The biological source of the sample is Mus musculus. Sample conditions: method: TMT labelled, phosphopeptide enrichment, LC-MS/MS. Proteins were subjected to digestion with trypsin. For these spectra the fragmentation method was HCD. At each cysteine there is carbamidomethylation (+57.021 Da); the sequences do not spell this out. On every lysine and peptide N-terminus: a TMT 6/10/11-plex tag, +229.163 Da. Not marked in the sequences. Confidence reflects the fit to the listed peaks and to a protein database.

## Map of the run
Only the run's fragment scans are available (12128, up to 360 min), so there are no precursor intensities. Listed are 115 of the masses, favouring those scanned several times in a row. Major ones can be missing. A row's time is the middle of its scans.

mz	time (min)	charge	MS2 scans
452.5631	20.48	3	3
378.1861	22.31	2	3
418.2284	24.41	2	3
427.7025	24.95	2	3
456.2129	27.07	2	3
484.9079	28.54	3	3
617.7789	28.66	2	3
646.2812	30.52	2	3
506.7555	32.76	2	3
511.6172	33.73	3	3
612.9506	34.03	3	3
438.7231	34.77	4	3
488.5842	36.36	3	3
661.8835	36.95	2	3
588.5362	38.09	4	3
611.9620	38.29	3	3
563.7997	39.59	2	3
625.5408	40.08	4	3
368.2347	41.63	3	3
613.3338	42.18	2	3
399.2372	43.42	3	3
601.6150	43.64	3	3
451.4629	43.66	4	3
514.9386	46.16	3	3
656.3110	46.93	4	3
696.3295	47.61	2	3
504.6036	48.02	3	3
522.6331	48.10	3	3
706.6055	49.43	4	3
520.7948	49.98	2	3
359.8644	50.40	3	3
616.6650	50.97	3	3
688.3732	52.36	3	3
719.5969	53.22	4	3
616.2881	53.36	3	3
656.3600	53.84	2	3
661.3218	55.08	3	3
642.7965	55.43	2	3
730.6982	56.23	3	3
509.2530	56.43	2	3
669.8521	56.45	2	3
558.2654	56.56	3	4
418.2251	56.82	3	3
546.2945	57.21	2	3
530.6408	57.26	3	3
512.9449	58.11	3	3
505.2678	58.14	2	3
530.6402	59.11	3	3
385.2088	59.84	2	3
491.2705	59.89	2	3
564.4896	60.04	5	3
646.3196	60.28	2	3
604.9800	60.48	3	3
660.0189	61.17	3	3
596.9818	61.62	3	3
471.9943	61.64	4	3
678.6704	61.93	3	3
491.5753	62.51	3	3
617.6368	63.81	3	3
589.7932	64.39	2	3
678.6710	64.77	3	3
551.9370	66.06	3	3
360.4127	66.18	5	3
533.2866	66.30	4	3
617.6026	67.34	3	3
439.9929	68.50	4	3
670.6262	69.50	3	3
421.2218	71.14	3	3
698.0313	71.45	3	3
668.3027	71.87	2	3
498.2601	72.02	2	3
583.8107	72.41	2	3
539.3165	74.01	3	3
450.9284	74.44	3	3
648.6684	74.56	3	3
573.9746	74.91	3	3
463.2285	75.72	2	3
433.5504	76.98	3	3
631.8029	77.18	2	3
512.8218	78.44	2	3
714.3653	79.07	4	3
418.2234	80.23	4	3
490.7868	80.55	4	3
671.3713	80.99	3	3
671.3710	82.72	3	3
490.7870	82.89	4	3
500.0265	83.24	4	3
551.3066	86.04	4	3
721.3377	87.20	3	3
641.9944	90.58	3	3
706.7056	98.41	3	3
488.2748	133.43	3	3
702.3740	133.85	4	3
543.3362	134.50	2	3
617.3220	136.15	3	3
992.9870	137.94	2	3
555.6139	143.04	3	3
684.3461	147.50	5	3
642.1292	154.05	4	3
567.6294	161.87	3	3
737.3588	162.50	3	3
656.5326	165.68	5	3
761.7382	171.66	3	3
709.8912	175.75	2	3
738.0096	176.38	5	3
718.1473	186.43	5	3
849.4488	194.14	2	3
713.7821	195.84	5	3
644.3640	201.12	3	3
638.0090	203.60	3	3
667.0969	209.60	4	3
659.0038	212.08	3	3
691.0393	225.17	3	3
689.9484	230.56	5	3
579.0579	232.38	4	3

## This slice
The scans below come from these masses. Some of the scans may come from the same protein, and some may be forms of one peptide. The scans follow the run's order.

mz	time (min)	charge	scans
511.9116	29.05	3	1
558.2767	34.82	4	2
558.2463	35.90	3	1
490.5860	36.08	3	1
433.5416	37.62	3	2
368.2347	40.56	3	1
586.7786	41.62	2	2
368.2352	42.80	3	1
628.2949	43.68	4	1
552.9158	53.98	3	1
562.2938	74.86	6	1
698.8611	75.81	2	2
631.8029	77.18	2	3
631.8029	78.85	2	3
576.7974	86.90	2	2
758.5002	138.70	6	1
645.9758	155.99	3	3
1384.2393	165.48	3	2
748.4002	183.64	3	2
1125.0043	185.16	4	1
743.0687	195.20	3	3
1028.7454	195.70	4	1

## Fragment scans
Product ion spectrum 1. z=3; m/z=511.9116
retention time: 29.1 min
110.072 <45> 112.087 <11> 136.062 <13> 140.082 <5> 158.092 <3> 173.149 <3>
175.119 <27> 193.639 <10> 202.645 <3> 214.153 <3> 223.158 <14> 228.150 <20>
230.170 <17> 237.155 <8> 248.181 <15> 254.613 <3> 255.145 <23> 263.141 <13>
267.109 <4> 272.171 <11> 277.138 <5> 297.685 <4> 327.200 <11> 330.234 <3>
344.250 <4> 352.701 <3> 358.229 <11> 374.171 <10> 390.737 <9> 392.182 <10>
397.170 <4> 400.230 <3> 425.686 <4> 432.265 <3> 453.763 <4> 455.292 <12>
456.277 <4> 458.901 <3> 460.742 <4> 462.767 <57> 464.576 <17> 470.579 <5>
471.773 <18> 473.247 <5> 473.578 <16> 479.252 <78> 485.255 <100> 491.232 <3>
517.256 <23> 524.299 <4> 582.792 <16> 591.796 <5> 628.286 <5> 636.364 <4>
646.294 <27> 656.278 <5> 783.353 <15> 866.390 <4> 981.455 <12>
Assignment: RS(+79.97)PTHEMNPR [0.99]
From: Opalin (Opalin, Q7M750)
Fragment annotation: {"175.119": "y1 +R", "272.171": "y2 +P", "517.256": "y4 +MN", "646.294": "y5 +E", "783.353": "y6 +H", "392.182": "y6^2+", "981.455": "y8 +PT", "491.232": "y8^2+", "193.639": "b1^2+ +R", "277.138": "b2^2+ +S(+79.97)", "158.092": "y1-NH3", "255.145": "y2-NH3", "628.286": "y5-H2O", "866.390": "y7-H2O", "455.292": "b2-H3PO4", "228.150": "b2-H3PO4^2+", "327.200": "b4-H3PO4^2+", "582.792": "b8-H3PO4^2+", "479.252": "precursor-H3PO4^3+", "267.109": "int(HE)", "110.072": "imm H", "112.087": "imm R-NH3", "230.170": "whole tag"}

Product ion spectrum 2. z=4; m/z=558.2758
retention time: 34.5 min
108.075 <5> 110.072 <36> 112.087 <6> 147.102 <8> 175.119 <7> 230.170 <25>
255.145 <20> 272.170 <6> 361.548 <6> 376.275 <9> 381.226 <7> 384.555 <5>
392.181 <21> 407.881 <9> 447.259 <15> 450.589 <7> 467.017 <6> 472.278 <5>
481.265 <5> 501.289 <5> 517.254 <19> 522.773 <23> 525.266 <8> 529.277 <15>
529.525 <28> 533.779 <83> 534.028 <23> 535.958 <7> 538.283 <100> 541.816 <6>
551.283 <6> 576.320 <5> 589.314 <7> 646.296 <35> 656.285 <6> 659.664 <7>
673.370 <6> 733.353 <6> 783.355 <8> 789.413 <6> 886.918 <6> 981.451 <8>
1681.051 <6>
Compared with scan 1, this peptide measures about 696.36 Da heavier. The peaks in common include scan 1's y1, y2, y4, y5, y6, y6^2+ and y8. Moved by the same mass, divided by the ion's charge: scan 1's b1^2+ to 541.816 (b7^2+ here).
Assignment: ISENPRRS(+79.97)PTHEMNPR [0.98]
From: Opalin (Opalin, Q7M750)
Fragment annotation: {"175.119": "y1 +R", "272.170": "y2 +P", "517.254": "y4 +MN", "646.296": "y5 +E", "783.355": "y6 +H", "392.181": "y6^2+", "981.451": "y8 +PT", "673.370": "b4", "541.816": "b7^2+ +PRR", "361.548": "b7^3+", "255.145": "y2-NH3", "533.779": "precursor-H3PO4^4+", "110.072": "imm H", "112.087": "imm R-NH3", "230.170": "whole tag", "534.028": "precursor-H3PO4^4+ M+1"}

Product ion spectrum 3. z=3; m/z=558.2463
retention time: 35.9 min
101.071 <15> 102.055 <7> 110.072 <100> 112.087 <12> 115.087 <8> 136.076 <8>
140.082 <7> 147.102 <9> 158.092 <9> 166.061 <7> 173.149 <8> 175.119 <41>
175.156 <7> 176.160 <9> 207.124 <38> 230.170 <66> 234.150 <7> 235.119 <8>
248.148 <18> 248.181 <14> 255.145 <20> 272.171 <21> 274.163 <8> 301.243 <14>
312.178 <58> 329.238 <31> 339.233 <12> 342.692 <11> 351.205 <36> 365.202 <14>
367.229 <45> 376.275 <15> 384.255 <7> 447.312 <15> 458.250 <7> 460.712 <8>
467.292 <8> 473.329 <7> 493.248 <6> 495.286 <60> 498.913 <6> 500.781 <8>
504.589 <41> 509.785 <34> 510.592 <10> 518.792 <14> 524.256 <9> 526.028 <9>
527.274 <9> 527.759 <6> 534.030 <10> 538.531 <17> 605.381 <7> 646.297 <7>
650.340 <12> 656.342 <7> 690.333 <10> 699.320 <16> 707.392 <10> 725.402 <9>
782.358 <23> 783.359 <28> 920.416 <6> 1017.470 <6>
Assignment: HQPHM(+15.99)GDS(+79.97)WPR [0.99]
From: Germ cell-specific gene 1-like protein (Gsg1l, D3Z7H4)
Fragment annotation: {"175.119": "y1 +R", "272.171": "y2 +P", "458.250": "y3 +W", "367.229": "b1 +H", "495.286": "b2 +Q", "248.148": "b2^2+", "365.202": "b4^2+ +PH", "158.092": "y1-NH3", "255.145": "y2-NH3", "527.274": "y4-H3PO4", "699.320": "y6-H3PO4", "339.233": "a1", "467.292": "a2", "101.071": "imm Q", "110.072": "imm H", "112.087": "imm R-NH3", "230.170": "whole tag"}

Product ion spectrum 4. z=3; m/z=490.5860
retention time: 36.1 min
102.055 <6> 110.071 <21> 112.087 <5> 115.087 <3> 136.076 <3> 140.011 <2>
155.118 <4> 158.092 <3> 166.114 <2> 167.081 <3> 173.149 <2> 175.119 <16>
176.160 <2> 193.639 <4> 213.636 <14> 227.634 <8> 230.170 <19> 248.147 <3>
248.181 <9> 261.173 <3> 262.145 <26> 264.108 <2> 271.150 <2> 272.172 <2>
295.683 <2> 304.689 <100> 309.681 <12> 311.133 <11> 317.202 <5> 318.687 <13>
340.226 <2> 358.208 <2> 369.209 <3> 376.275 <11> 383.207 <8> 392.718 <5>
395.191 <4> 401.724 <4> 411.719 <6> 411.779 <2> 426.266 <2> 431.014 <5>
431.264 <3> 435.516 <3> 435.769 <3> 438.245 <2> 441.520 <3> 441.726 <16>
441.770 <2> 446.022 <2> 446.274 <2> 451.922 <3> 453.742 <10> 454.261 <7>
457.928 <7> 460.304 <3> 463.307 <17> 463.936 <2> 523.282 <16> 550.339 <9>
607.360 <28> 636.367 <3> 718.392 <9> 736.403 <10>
Assignment: SHS(+79.97)LEGSSK [0.99]
From: Disks large-associated protein 2 (Dlgap2, Q8BJ42)
Fragment annotation: {"376.275": "y1 +K", "463.307": "y2 +S", "550.339": "y3 +S", "607.360": "y4 +G", "736.403": "y5 +E", "317.202": "b1 +S", "454.261": "b2 +H", "227.634": "b2^2+", "311.133": "b3^2+ +S(+79.97)", "718.392": "y5-H2O", "523.282": "b3-H3PO4", "262.145": "b3-H3PO4^2+", "636.367": "b4-H3PO4", "318.687": "b4-H3PO4^2+", "383.207": "b5-H3PO4^2+", "411.719": "b6-H3PO4^2+", "426.266": "a2", "457.928": "precursor-H3PO4^3+", "102.055": "imm E", "110.071": "imm H", "230.170": "whole tag"}

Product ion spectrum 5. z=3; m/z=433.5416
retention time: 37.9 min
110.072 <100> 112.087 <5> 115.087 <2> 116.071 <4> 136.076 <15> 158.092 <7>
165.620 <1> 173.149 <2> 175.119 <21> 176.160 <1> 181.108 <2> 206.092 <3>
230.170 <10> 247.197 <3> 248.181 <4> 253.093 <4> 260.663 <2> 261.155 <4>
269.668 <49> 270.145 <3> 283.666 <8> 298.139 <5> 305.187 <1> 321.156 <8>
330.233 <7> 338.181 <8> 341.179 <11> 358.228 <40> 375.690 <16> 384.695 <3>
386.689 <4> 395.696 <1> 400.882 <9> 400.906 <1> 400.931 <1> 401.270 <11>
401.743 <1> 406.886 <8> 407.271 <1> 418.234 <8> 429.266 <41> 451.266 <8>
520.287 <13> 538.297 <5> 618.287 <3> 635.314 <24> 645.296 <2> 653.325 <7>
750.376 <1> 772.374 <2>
Assignment: QAHDS(+79.97)LYR [0.99]
From: Protein tweety homolog 3 (Ttyh3, Q6P5F7)
Fragment annotation: {"175.119": "y1 +R", "338.181": "y2 +Y", "451.266": "y3 +L", "358.228": "b1 +Q", "429.266": "b2 +A", "283.666": "b3^2+ +H", "341.179": "b4^2+ +D", "158.092": "y1-NH3", "321.156": "y2-NH3", "520.287": "y4-H3PO4", "635.314": "y5-H3PO4", "772.374": "y6-H3PO4", "386.689": "y6-H3PO4^2+", "750.376": "b5-H3PO4", "375.690": "b5-H3PO4^2+", "330.233": "a1", "401.270": "a2", "400.882": "precursor-H3PO4^3+", "253.093": "int(HD)", "110.072": "imm H", "112.087": "imm R-NH3", "136.076": "imm Y", "230.170": "whole tag"}

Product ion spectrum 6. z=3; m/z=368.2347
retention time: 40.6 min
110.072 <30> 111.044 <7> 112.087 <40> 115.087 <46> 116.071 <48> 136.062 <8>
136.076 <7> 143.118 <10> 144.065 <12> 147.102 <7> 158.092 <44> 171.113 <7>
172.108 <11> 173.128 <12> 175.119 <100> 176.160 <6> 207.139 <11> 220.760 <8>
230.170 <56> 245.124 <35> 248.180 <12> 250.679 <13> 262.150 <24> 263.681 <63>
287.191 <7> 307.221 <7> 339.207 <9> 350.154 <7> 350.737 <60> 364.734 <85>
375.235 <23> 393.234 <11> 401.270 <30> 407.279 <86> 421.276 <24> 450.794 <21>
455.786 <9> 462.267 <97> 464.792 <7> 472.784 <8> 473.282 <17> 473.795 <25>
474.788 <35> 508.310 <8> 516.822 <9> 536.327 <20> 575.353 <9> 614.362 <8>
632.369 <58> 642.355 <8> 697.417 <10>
Assignment: TQRLLSR [0.30]; or GIATRLSR [0.25]
Fragment annotation (best match): {"175.119": "y1 +R", "262.150": "y2 +S", "375.235": "y3 +L", "364.734": "b4^2+", "421.276": "b5^2+ +L", "464.792": "b6^2+ +S", "158.092": "y1-NH3", "245.124": "y2-NH3", "455.786": "b6-H2O^2+", "112.087": "imm R-NH3", "230.170": "whole tag"}

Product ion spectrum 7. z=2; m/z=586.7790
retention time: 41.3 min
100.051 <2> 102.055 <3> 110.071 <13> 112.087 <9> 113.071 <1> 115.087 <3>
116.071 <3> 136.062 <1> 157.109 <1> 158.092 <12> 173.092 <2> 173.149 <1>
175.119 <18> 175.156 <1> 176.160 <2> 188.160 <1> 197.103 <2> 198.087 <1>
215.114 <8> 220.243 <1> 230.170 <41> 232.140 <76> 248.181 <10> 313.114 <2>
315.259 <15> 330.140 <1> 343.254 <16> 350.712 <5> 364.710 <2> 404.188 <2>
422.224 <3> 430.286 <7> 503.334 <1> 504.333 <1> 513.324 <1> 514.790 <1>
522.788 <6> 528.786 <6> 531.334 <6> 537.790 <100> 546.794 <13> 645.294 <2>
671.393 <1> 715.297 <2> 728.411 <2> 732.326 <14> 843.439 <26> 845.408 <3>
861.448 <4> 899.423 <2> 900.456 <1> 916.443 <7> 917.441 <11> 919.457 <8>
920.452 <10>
Assignment: ISTAS(+79.97)GDGR [0.95]
From: Guanine nucleotide-binding protein G(s) subunit alpha isoforms XLas (Gnas, Q6R0H7)
Fragment annotation: {"175.119": "y1 +R", "232.140": "y2 +G", "404.188": "y4 +GD", "343.254": "b1 +I", "430.286": "b2 +S", "531.334": "b3 +T", "157.109": "y1-H2O", "158.092": "y1-NH3", "215.114": "y2-NH3", "330.140": "y3-NH3", "645.294": "y7-H3PO4", "732.326": "y8-H3PO4", "513.324": "b3-H2O", "671.393": "b5-H3PO4", "728.411": "b6-H3PO4", "843.439": "b7-H3PO4", "900.456": "b8-H3PO4", "315.259": "a1", "503.334": "a3", "537.790": "precursor-H3PO4^2+", "173.092": "int(TA)", "112.087": "imm R-NH3", "230.170": "whole tag"}

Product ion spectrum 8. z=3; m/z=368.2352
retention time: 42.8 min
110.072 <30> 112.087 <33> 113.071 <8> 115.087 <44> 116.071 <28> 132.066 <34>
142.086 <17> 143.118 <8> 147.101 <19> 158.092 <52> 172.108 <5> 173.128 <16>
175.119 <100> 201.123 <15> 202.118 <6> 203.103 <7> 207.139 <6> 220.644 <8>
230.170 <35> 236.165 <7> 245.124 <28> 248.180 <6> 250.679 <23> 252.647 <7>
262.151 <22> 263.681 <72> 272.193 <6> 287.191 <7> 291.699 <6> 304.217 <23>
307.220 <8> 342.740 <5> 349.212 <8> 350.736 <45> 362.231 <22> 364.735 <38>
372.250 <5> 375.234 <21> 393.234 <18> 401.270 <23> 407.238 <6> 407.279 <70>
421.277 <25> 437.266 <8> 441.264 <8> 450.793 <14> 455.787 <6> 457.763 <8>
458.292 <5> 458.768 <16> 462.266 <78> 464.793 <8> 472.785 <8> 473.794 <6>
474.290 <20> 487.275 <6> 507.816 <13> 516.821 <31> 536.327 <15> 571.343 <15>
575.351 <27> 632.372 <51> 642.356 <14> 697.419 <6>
Assignment: TQRLLSR [0.45]; or GIATRLSR [0.10]
Fragment annotation (best match): {"175.119": "y1 +R", "262.151": "y2 +S", "375.234": "y3 +L", "364.735": "b4^2+", "421.277": "b5^2+ +L", "464.793": "b6^2+ +S", "158.092": "y1-NH3", "245.124": "y2-NH3", "441.264": "b2-H2O", "455.787": "b6-H2O^2+", "362.231": "precursor-H2O^3+", "112.087": "imm R-NH3", "230.170": "whole tag"}

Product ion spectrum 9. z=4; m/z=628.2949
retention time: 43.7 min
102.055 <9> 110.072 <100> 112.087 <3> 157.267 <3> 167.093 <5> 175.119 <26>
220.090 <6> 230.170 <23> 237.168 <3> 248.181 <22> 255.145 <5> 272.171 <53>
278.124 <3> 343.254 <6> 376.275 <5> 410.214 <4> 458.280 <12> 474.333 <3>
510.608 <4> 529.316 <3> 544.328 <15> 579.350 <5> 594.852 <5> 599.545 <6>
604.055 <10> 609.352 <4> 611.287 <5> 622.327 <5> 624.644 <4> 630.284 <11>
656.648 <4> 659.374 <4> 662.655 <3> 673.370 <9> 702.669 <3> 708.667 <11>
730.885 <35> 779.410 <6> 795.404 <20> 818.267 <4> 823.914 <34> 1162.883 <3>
Assignment: IDASKNEEDEGHSNSS(+79.97)PR [0.85]; or IDASKNEEDEGHS(+79.97)NSSPR [0.05]; or IDASKNEEDEGHSNS(+79.97)SPR [0.05]
From: Heterogeneous nuclear ribonucleoprotein D0 (Hnrnpd, Q60668)
Fragment annotation (best match): {"175.119": "y1 +R", "272.171": "y2 +P", "220.090": "y3^2+ +S(+79.97)", "343.254": "b1 +I", "458.280": "b2 +D", "529.316": "b3 +A", "544.328": "b6^2+ +SKN", "673.370": "b8^2+ +EE", "730.885": "b9^2+ +D", "795.404": "b10^2+ +E", "823.914": "b11^2+ +G", "255.145": "y2-NH3", "102.055": "imm E", "110.072": "imm H", "112.087": "imm R-NH3", "230.170": "whole tag"}

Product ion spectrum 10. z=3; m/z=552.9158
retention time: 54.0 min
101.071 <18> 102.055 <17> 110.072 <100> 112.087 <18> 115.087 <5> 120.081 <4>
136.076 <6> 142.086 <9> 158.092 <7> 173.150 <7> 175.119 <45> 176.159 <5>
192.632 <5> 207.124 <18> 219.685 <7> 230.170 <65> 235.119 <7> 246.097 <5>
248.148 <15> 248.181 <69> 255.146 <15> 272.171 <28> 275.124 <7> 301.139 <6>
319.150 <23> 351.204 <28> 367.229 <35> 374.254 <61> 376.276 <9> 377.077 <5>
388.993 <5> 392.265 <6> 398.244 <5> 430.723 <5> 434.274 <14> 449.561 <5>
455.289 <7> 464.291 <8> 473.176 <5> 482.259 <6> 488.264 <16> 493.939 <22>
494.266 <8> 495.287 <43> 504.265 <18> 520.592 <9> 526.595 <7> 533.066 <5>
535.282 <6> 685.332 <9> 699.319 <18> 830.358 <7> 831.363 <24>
Relative to scan 3, the neutral mass is about 15.99 Da lighter. Recurring here: scan 3's b1, b2, b2^2+, y1 and y2.
Assignment: HQPHMGDS(+79.97)WPR [0.99]
From: Germ cell-specific gene 1-like protein (Gsg1l, D3Z7H4)
Fragment annotation: {"175.119": "y1 +R", "272.171": "y2 +P", "367.229": "b1 +H", "495.287": "b2 +Q", "248.148": "b2^2+", "430.723": "b5^2+ +PHM", "158.092": "y1-NH3", "255.146": "y2-NH3", "699.319": "y6-H3PO4", "830.358": "y7-H3PO4", "101.071": "imm Q", "110.072": "imm H", "112.087": "imm R-NH3", "230.170": "whole tag"}

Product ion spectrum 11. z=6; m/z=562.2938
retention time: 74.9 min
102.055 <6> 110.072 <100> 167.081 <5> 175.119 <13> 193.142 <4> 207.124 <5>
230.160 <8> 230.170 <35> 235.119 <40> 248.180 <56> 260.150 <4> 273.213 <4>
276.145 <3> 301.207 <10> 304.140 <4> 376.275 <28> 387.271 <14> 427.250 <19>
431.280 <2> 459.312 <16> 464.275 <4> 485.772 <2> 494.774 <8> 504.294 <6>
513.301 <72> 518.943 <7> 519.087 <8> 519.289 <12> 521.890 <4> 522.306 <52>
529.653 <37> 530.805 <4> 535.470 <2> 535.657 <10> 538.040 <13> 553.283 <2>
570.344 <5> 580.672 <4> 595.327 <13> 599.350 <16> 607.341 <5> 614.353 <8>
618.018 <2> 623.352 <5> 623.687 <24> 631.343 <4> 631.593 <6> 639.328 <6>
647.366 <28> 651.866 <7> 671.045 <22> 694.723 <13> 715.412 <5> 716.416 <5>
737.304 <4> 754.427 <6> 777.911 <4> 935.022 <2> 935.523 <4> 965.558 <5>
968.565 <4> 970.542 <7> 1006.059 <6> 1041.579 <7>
Assignment: QSQVLCGYLDAIPPTFYRPY(+79.97)FRIVR [0.35]; or QSQVLCGY(+79.97)LDAIPPTFYRPYFRIVR [0.10]; or QS(+79.97)QVLCGYLDAIPPTFYRPYFRIVR [0.05]; or QSQVLCGYLDAIPPTFY(+79.97)RPYFRIVR [0.05]
From: Transforming growth factor beta (Tgfb2, A0A0A6YXU9), if the peptide is right
Fragment annotation (best match): {"175.119": "y1 +R", "387.271": "y3 +IV", "427.250": "b2-H2O", "230.170": "whole tag"}

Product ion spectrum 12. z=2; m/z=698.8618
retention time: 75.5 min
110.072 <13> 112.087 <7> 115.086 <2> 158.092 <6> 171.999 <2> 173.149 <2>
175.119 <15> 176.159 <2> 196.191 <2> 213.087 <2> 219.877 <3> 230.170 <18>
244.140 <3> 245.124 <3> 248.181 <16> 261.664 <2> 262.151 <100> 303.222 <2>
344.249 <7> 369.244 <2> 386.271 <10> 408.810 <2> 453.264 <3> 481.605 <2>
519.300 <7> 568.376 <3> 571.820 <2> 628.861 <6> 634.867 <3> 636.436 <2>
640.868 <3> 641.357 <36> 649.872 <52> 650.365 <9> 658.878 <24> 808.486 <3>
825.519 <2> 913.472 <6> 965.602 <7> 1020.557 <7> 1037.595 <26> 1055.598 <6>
Assignment: RLSLGS(+79.97)PDSR [0.60]; or RLS(+79.97)LGSPDSR [0.40]
From: Probable G-protein coupled receptor 162 (Gpr162, Q3UN16)
Fragment annotation (best match): {"175.119": "y1 +R", "262.151": "y2 +S", "386.271": "b1 +R", "1020.557": "b7", "158.092": "y1-NH3", "244.140": "y2-H2O", "245.124": "y2-NH3", "913.472": "y9-H3PO4", "568.376": "b3-H2O", "825.519": "b6-H3PO4", "1037.595": "b8-H3PO4", "519.300": "b8-H3PO4^2+", "649.872": "precursor-H3PO4^2+", "213.087": "int(PD)", "112.087": "imm R-NH3", "230.170": "whole tag"}

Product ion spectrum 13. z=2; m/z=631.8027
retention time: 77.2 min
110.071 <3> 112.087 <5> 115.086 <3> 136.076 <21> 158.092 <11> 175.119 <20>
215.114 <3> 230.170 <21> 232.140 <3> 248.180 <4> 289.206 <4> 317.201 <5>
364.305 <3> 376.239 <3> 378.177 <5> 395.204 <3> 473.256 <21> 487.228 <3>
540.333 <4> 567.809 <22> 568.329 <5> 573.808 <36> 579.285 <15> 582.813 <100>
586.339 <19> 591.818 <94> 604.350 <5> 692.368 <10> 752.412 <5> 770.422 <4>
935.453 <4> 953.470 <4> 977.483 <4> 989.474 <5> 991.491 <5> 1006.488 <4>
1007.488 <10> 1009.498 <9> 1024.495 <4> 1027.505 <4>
Assignment: SSS(+79.97)LPSYGR [0.60]; or SS(+79.97)SLPSYGR [0.40]
From: Dematin (Dmtn, Q9WV69)
Fragment annotation (best match): {"175.119": "y1 +R", "232.140": "y2 +G", "395.204": "y3 +Y", "579.285": "y5 +PS", "692.368": "y6 +L", "317.201": "b1 +S", "158.092": "y1-NH3", "215.114": "y2-NH3", "378.177": "y3-NH3", "473.256": "b3-H3PO4", "586.339": "b4-H3PO4", "770.422": "b6-H3PO4", "289.206": "a1", "376.239": "a2", "582.813": "precursor-H3PO4^2+", "112.087": "imm R-NH3", "136.076": "imm Y", "230.170": "whole tag"}

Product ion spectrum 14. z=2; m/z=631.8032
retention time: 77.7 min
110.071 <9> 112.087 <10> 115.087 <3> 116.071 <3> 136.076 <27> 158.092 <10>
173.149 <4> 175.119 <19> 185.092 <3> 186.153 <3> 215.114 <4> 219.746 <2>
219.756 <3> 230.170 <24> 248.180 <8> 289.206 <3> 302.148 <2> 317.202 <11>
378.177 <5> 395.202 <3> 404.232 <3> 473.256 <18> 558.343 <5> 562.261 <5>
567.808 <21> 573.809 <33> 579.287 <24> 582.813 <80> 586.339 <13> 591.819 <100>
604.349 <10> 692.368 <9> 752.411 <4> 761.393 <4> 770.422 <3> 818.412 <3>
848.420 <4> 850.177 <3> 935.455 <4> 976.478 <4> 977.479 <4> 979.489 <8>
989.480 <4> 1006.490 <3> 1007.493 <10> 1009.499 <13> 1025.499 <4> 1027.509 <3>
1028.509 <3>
Assignment: SSS(+79.97)LPSYGR [0.98]
From: Dematin (Dmtn, Q9WV69)
Fragment annotation: {"175.119": "y1 +R", "395.202": "y3 +YG", "579.287": "y5 +PS", "692.368": "y6 +L", "317.202": "b1 +S", "404.232": "b2 +S", "158.092": "y1-NH3", "215.114": "y2-NH3", "378.177": "y3-NH3", "562.261": "y5-NH3", "761.393": "y7-H3PO4", "848.420": "y8-H3PO4", "473.256": "b3-H3PO4", "586.339": "b4-H3PO4", "770.422": "b6-H3PO4", "289.206": "a1", "582.813": "precursor-H3PO4^2+", "185.092": "int(PS)", "112.087": "imm R-NH3", "136.076": "imm Y", "230.170": "whole tag"}

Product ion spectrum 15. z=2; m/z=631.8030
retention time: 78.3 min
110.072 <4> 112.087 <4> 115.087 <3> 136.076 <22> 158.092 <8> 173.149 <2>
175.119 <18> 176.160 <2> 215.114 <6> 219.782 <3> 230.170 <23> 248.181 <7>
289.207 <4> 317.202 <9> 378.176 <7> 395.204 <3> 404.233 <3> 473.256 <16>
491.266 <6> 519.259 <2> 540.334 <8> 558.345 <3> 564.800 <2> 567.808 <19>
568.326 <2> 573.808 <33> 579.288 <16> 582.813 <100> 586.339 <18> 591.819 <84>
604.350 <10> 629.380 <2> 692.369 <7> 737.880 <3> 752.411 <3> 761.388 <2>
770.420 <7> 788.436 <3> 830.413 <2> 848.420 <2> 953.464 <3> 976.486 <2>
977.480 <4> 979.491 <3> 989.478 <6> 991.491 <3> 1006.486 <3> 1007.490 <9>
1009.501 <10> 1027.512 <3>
The same precursor as scan 14. Shared peaks include scan 14's b1, b2, y1, y3, y5 and y6.
Assignment: SSS(+79.97)LPSYGR [0.75]; or SSSLPS(+79.97)YGR [0.20]
From: Dematin (Dmtn, Q9WV69)
Fragment annotation (best match): {"175.119": "y1 +R", "395.204": "y3 +YG", "579.288": "y5 +PS", "692.369": "y6 +L", "317.202": "b1 +S", "404.233": "b2 +S", "158.092": "y1-NH3", "215.114": "y2-NH3", "378.176": "y3-NH3", "761.388": "y7-H3PO4", "848.420": "y8-H3PO4", "473.256": "b3-H3PO4", "586.339": "b4-H3PO4", "770.420": "b6-H3PO4", "289.207": "a1", "582.813": "precursor-H3PO4^2+", "112.087": "imm R-NH3", "136.076": "imm Y", "230.170": "whole tag"}

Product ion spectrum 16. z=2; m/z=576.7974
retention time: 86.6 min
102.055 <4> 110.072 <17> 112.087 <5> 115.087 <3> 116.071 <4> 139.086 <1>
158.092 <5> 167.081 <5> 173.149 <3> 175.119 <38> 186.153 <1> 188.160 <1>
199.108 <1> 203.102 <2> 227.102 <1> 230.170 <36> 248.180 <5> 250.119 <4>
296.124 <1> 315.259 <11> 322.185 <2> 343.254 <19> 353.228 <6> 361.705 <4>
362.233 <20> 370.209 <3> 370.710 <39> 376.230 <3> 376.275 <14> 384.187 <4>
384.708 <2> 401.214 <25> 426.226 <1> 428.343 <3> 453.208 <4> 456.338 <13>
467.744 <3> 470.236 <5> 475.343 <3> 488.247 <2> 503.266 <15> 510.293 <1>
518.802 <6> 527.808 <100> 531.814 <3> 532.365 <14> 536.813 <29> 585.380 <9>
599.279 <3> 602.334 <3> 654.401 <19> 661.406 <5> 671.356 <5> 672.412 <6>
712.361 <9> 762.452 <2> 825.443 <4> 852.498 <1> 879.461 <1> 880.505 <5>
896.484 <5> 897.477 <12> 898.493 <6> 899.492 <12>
Assignment: IIES(+79.97)PER [0.98]
From: Disks large-associated protein 2 (Dlgap2, Q8BJ42)
Fragment annotation: {"175.119": "y1 +R", "401.214": "y3 +PE", "343.254": "b1 +I", "456.338": "b2 +I", "585.380": "b3 +E", "158.092": "y1-NH3", "384.187": "y3-NH3", "470.236": "y4-H3PO4", "599.279": "y5-H3PO4", "712.361": "y6-H3PO4", "654.401": "b4-H3PO4", "315.259": "a1", "428.343": "a2", "527.808": "precursor-H3PO4^2+", "199.108": "int(PE-CO)", "227.102": "int(PE)", "102.055": "imm E", "112.087": "imm R-NH3", "230.170": "whole tag"}

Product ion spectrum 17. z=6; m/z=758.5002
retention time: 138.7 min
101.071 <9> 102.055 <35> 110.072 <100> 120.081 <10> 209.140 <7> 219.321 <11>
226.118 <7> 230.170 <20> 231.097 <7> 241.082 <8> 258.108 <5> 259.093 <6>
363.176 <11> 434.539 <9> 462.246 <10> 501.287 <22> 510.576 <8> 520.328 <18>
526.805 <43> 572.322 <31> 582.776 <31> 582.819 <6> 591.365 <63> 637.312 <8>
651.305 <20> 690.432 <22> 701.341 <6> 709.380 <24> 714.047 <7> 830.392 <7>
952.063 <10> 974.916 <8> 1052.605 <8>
Assignment: AAEAHPQDDHVEEECFHDCS(+79.97)ASFEEEQPGAHVAGSK [0.45]; or AAEAHPQDDHVEEECFHDCSAS(+79.97)FEEEQPGAHVAGSK [0.45]
From: Tetratricopeptide repeat protein 1 (Ttc1, Q91Z38)
Fragment annotation (best match): {"520.328": "y3 +GSK", "591.365": "y4 +A", "690.432": "y5 +V", "1052.605": "y9", "526.805": "y9^2+", "501.287": "b3 +AAE", "572.322": "b4 +A", "709.380": "b5 +H", "582.776": "b9^2+", "651.305": "b10^2+ +H", "434.539": "b10^3+", "510.576": "b12^3+ +VE", "226.118": "int(PQ)", "231.097": "int(EE-CO)", "241.082": "int(EE-H2O)", "258.108": "int(EQ)", "259.093": "int(EE)", "363.176": "int(HPQ)", "462.246": "int(PGAHV)", "101.071": "imm Q", "102.055": "imm E", "110.072": "imm H", "120.081": "imm F", "230.170": "whole tag"}

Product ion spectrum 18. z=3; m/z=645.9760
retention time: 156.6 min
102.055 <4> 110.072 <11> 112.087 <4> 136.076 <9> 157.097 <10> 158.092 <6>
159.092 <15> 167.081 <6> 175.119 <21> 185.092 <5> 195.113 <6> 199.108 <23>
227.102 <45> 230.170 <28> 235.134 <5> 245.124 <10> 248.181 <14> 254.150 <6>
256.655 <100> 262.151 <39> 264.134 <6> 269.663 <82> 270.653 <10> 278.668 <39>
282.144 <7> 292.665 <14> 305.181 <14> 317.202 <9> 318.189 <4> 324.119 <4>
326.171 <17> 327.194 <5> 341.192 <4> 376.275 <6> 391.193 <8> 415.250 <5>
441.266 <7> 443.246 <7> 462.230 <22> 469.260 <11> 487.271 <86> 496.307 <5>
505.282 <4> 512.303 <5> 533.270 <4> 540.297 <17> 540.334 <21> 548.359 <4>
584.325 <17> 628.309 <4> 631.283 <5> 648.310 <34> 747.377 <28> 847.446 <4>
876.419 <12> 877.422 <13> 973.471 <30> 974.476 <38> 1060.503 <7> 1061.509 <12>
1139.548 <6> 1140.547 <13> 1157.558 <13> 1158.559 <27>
Assignment: STS(+79.97)PPPSPEVWAESR [0.80]; or ST(+79.97)SPPPSPEVWAESR [0.15]
From: Dematin (Dmtn, Q9WV69)
Fragment annotation (best match): {"175.119": "y1 +R", "262.151": "y2 +S", "391.193": "y3 +E", "462.230": "y4 +A", "648.310": "y5 +W", "747.377": "y6 +V", "973.471": "y8 +PE", "1157.558": "y10 +PS", "317.202": "b1 +S", "158.092": "y1-NH3", "245.124": "y2-NH3", "631.283": "y5-NH3", "1139.548": "y10-H2O", "487.271": "b3-H3PO4", "584.325": "b4-H3PO4", "264.134": "int(PPS-H2O)", "282.144": "int(PPS)", "326.171": "int(PEV)", "102.055": "imm E", "112.087": "imm R-NH3", "159.092": "imm W", "230.170": "whole tag"}

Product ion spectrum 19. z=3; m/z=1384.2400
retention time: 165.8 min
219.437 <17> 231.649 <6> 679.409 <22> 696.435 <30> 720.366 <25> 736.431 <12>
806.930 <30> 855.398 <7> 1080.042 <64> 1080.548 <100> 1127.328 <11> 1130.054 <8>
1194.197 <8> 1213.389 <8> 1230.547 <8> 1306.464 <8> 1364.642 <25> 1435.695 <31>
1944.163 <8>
Assignment: unassigned

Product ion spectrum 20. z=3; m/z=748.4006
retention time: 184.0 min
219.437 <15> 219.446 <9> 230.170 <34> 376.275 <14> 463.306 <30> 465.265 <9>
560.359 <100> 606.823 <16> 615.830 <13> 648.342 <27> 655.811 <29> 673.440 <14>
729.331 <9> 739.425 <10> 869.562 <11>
Assignment: SLDRLDS(+79.97)VDM(+15.99)LLPSK [0.90]; or S(+79.97)LDRLDSVDM(+15.99)LLPSK [0.05]
From: Disks large-associated protein 4 (Dlgap4, B1AZP2)
Fragment annotation (best match): {"376.275": "y1 +K", "463.306": "y2 +S", "560.359": "y3 +P", "673.440": "y4 +L", "465.265": "b6^2+", "655.811": "b9^2+ +S(+79.97)VD", "729.331": "b10^2+ +M(+15.99)", "869.562": "y6-CH4SO", "606.823": "b9-H3PO4^2+", "230.170": "whole tag"}

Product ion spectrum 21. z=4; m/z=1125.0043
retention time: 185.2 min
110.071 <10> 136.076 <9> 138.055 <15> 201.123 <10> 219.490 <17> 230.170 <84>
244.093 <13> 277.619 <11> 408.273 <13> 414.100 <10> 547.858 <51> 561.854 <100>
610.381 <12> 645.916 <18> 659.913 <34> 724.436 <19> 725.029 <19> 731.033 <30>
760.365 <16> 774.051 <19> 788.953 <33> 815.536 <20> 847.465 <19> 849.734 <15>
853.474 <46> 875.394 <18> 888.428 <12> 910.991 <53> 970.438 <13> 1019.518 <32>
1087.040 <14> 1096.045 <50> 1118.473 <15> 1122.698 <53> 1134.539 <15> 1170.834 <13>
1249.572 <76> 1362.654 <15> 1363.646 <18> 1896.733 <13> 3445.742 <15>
Assignment: LKDLGHPVEEEDES(+79.97)GDQEDDDDEIDDGDKDQDI [0.90]
From: General vesicular transport factor p115 (Uso1, Q9Z1Z0)
Fragment annotation: {"847.465": "y5", "1019.518": "y7 +GD", "1134.539": "y8 +D", "1249.572": "y9 +D", "1362.654": "y10 +I", "815.536": "b3 +LKD", "408.273": "b3^2+", "1122.698": "b6 +LGH", "561.854": "b6^2+", "610.381": "b7^2+ +P", "659.913": "b8^2+ +V", "724.436": "b9^2+ +E", "788.953": "b10^2+ +E", "853.474": "b11^2+ +E", "910.991": "b12^2+ +D", "1096.045": "b16-H3PO4^2+", "244.093": "int(DQ)", "110.071": "imm H", "230.170": "whole tag", "1363.646": "y10 M+1"}

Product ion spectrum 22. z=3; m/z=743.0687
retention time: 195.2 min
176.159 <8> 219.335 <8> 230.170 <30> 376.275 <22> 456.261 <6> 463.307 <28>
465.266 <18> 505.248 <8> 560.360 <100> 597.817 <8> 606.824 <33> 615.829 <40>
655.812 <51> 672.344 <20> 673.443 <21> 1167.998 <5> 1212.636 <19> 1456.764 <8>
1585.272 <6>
Compared with scan 20, the neutral mass is about 16.00 Da lighter. Shared peaks include scan 20's b9^2+, y1, y2, y3 and y4.
Assignment: S(+79.97)LDRLDSVDMLLPSK [0.90]; or SLDRLDS(+79.97)VDMLLPSK [0.10]
From: Disks large-associated protein 4 (Dlgap4, B1AZP2)
Fragment annotation (best match): {"376.275": "y1 +K", "463.307": "y2 +S", "560.360": "y3 +P", "673.443": "y4 +L", "505.248": "b6^2+", "655.812": "b9^2+ +SVD", "456.261": "b6-H3PO4^2+", "1212.636": "b9-H3PO4", "606.824": "b9-H3PO4^2+", "672.344": "b10-H3PO4^2+", "1456.764": "b11-H3PO4", "230.170": "whole tag"}

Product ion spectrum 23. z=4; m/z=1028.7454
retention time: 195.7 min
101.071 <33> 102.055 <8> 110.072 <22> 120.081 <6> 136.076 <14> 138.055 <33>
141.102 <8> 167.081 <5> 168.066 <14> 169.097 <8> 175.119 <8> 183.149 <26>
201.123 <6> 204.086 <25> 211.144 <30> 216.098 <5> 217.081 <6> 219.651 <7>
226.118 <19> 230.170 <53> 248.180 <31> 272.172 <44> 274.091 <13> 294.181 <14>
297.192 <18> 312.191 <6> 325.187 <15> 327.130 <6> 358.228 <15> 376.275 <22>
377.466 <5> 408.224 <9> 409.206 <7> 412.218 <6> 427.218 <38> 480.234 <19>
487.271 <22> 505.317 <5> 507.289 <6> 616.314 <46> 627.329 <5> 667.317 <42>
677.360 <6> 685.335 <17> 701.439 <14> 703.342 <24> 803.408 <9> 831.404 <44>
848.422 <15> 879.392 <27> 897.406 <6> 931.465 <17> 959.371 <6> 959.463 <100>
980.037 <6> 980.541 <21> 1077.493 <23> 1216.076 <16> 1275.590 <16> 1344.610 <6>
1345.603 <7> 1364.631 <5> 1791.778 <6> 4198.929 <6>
Assignment: QEESQQPLTDLSPAGVTVLGAFGDS(+79.97)PTPTPDHEEPR [0.65]; or QEESQQPLTDLS(+79.97)PAGVTVLGAFGDSPTPTPDHEEPR [0.15]
From: PILR alpha-associated neural protein (Pianp, Q6P1B3), if the peptide is right
Fragment annotation (best match): {"175.119": "y1 +R", "272.172": "y2 +P", "667.317": "y5 +HEE", "879.392": "y7 +PD", "1077.493": "y9 +PT", "1275.590": "y11 +PT", "358.228": "b1 +Q", "487.271": "b2 +E", "616.314": "b3 +E", "703.342": "b4 +S", "831.404": "b5 +Q", "959.463": "b6 +Q", "1344.610": "y12-H3PO4", "1791.778": "y17-H3PO4", "685.335": "b4-H2O", "803.408": "a5", "931.465": "a6", "141.102": "int(PA-CO)", "169.097": "int(PA)", "183.149": "int(PL-CO)", "201.123": "int(LS)", "211.144": "int(PL)", "216.098": "int(SQ)", "217.081": "int(ES)", "226.118": "int(QP)", "294.181": "int(PLT-H2O)", "312.191": "int(PLT)", "325.187": "int(PAGV)", "427.218": "int(PLTD)", "101.071": "imm Q", "102.055": "imm E", "110.072": "imm H", "120.081": "imm F", "230.170": "whole tag", "1345.603": "y12-H3PO4 M+1"}

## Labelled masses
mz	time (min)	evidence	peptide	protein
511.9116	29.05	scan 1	RS(+79.97)PTHEMNPR	Opalin
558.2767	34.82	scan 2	ISENPRRS(+79.97)PTHEMNPR	Opalin
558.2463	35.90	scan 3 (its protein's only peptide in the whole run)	HQPHM(+15.99)GDS(+79.97)WPR	Gsg1l (rests on one peptide)
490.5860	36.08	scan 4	SHS(+79.97)LEGSSK	Dlgap2
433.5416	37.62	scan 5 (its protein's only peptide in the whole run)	QAHDS(+79.97)LYR	Ttyh3 (rests on one peptide)
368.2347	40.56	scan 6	TQRLLSR (only a guess)	-
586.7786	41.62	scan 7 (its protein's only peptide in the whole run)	ISTAS(+79.97)GDGR	Gnas (rests on one peptide)
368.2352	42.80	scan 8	TQRLLSR (only a guess)	-
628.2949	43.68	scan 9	IDASKNEEDEGHSNSS(+79.97)PR (site uncertain)	Hnrnpd
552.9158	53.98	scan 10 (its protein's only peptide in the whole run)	HQPHMGDS(+79.97)WPR	Gsg1l (rests on one peptide)
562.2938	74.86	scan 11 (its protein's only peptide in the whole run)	QSQVLCGYLDAIPPTFYRPY(+79.97)FRIVR (only a guess)	Tgfb2, if the peptide is right (rests on one peptide)
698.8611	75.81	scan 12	RLSLGS(+79.97)PDSR (site uncertain)	Gpr162
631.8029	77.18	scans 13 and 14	SSS(+79.97)LPSYGR	Dmtn
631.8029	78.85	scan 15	SSS(+79.97)LPSYGR (site uncertain)	Dmtn
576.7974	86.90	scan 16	IIES(+79.97)PER	Dlgap2
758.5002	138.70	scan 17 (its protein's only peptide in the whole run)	AAEAHPQDDHVEEECFHDCS(+79.97)ASFEEEQPGAHVAGSK (site uncertain)	Ttc1 (rests on one peptide)
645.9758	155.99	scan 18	STS(+79.97)PPPSPEVWAESR (site uncertain)	Dmtn
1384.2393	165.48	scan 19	no label	-
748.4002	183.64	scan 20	SLDRLDS(+79.97)VDM(+15.99)LLPSK (site uncertain)	Dlgap4
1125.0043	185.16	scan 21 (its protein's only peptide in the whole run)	LKDLGHPVEEEDES(+79.97)GDQEDDDDEIDDGDKDQDI	Uso1 (rests on one peptide)
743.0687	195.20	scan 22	S(+79.97)LDRLDSVDMLLPSK (site uncertain)	Dlgap4
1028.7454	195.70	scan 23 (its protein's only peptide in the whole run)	QEESQQPLTDLSPAGVTVLGAFGDS(+79.97)PTPTPDHEEPR (uncertain)	Pianp, if the peptide is right (rests on one peptide)

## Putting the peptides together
- Scans 1 and 2: 2 peptides of Opalin (Opalin, Q7M750). These scans cover residues 83-98 of its 143 residues.
- Scans 4 and 16: 2 peptides of Disks large-associated protein 2 (Dlgap2, Q8BJ42). These scans cover residues 246-254 and 980-986 of its 1059 residues.
- Scans 13, 14, 15 and 18: 2 peptides of Dematin (Dmtn, Q9WV69). These scans cover residues 90-104 and 287-295 of its 405 residues.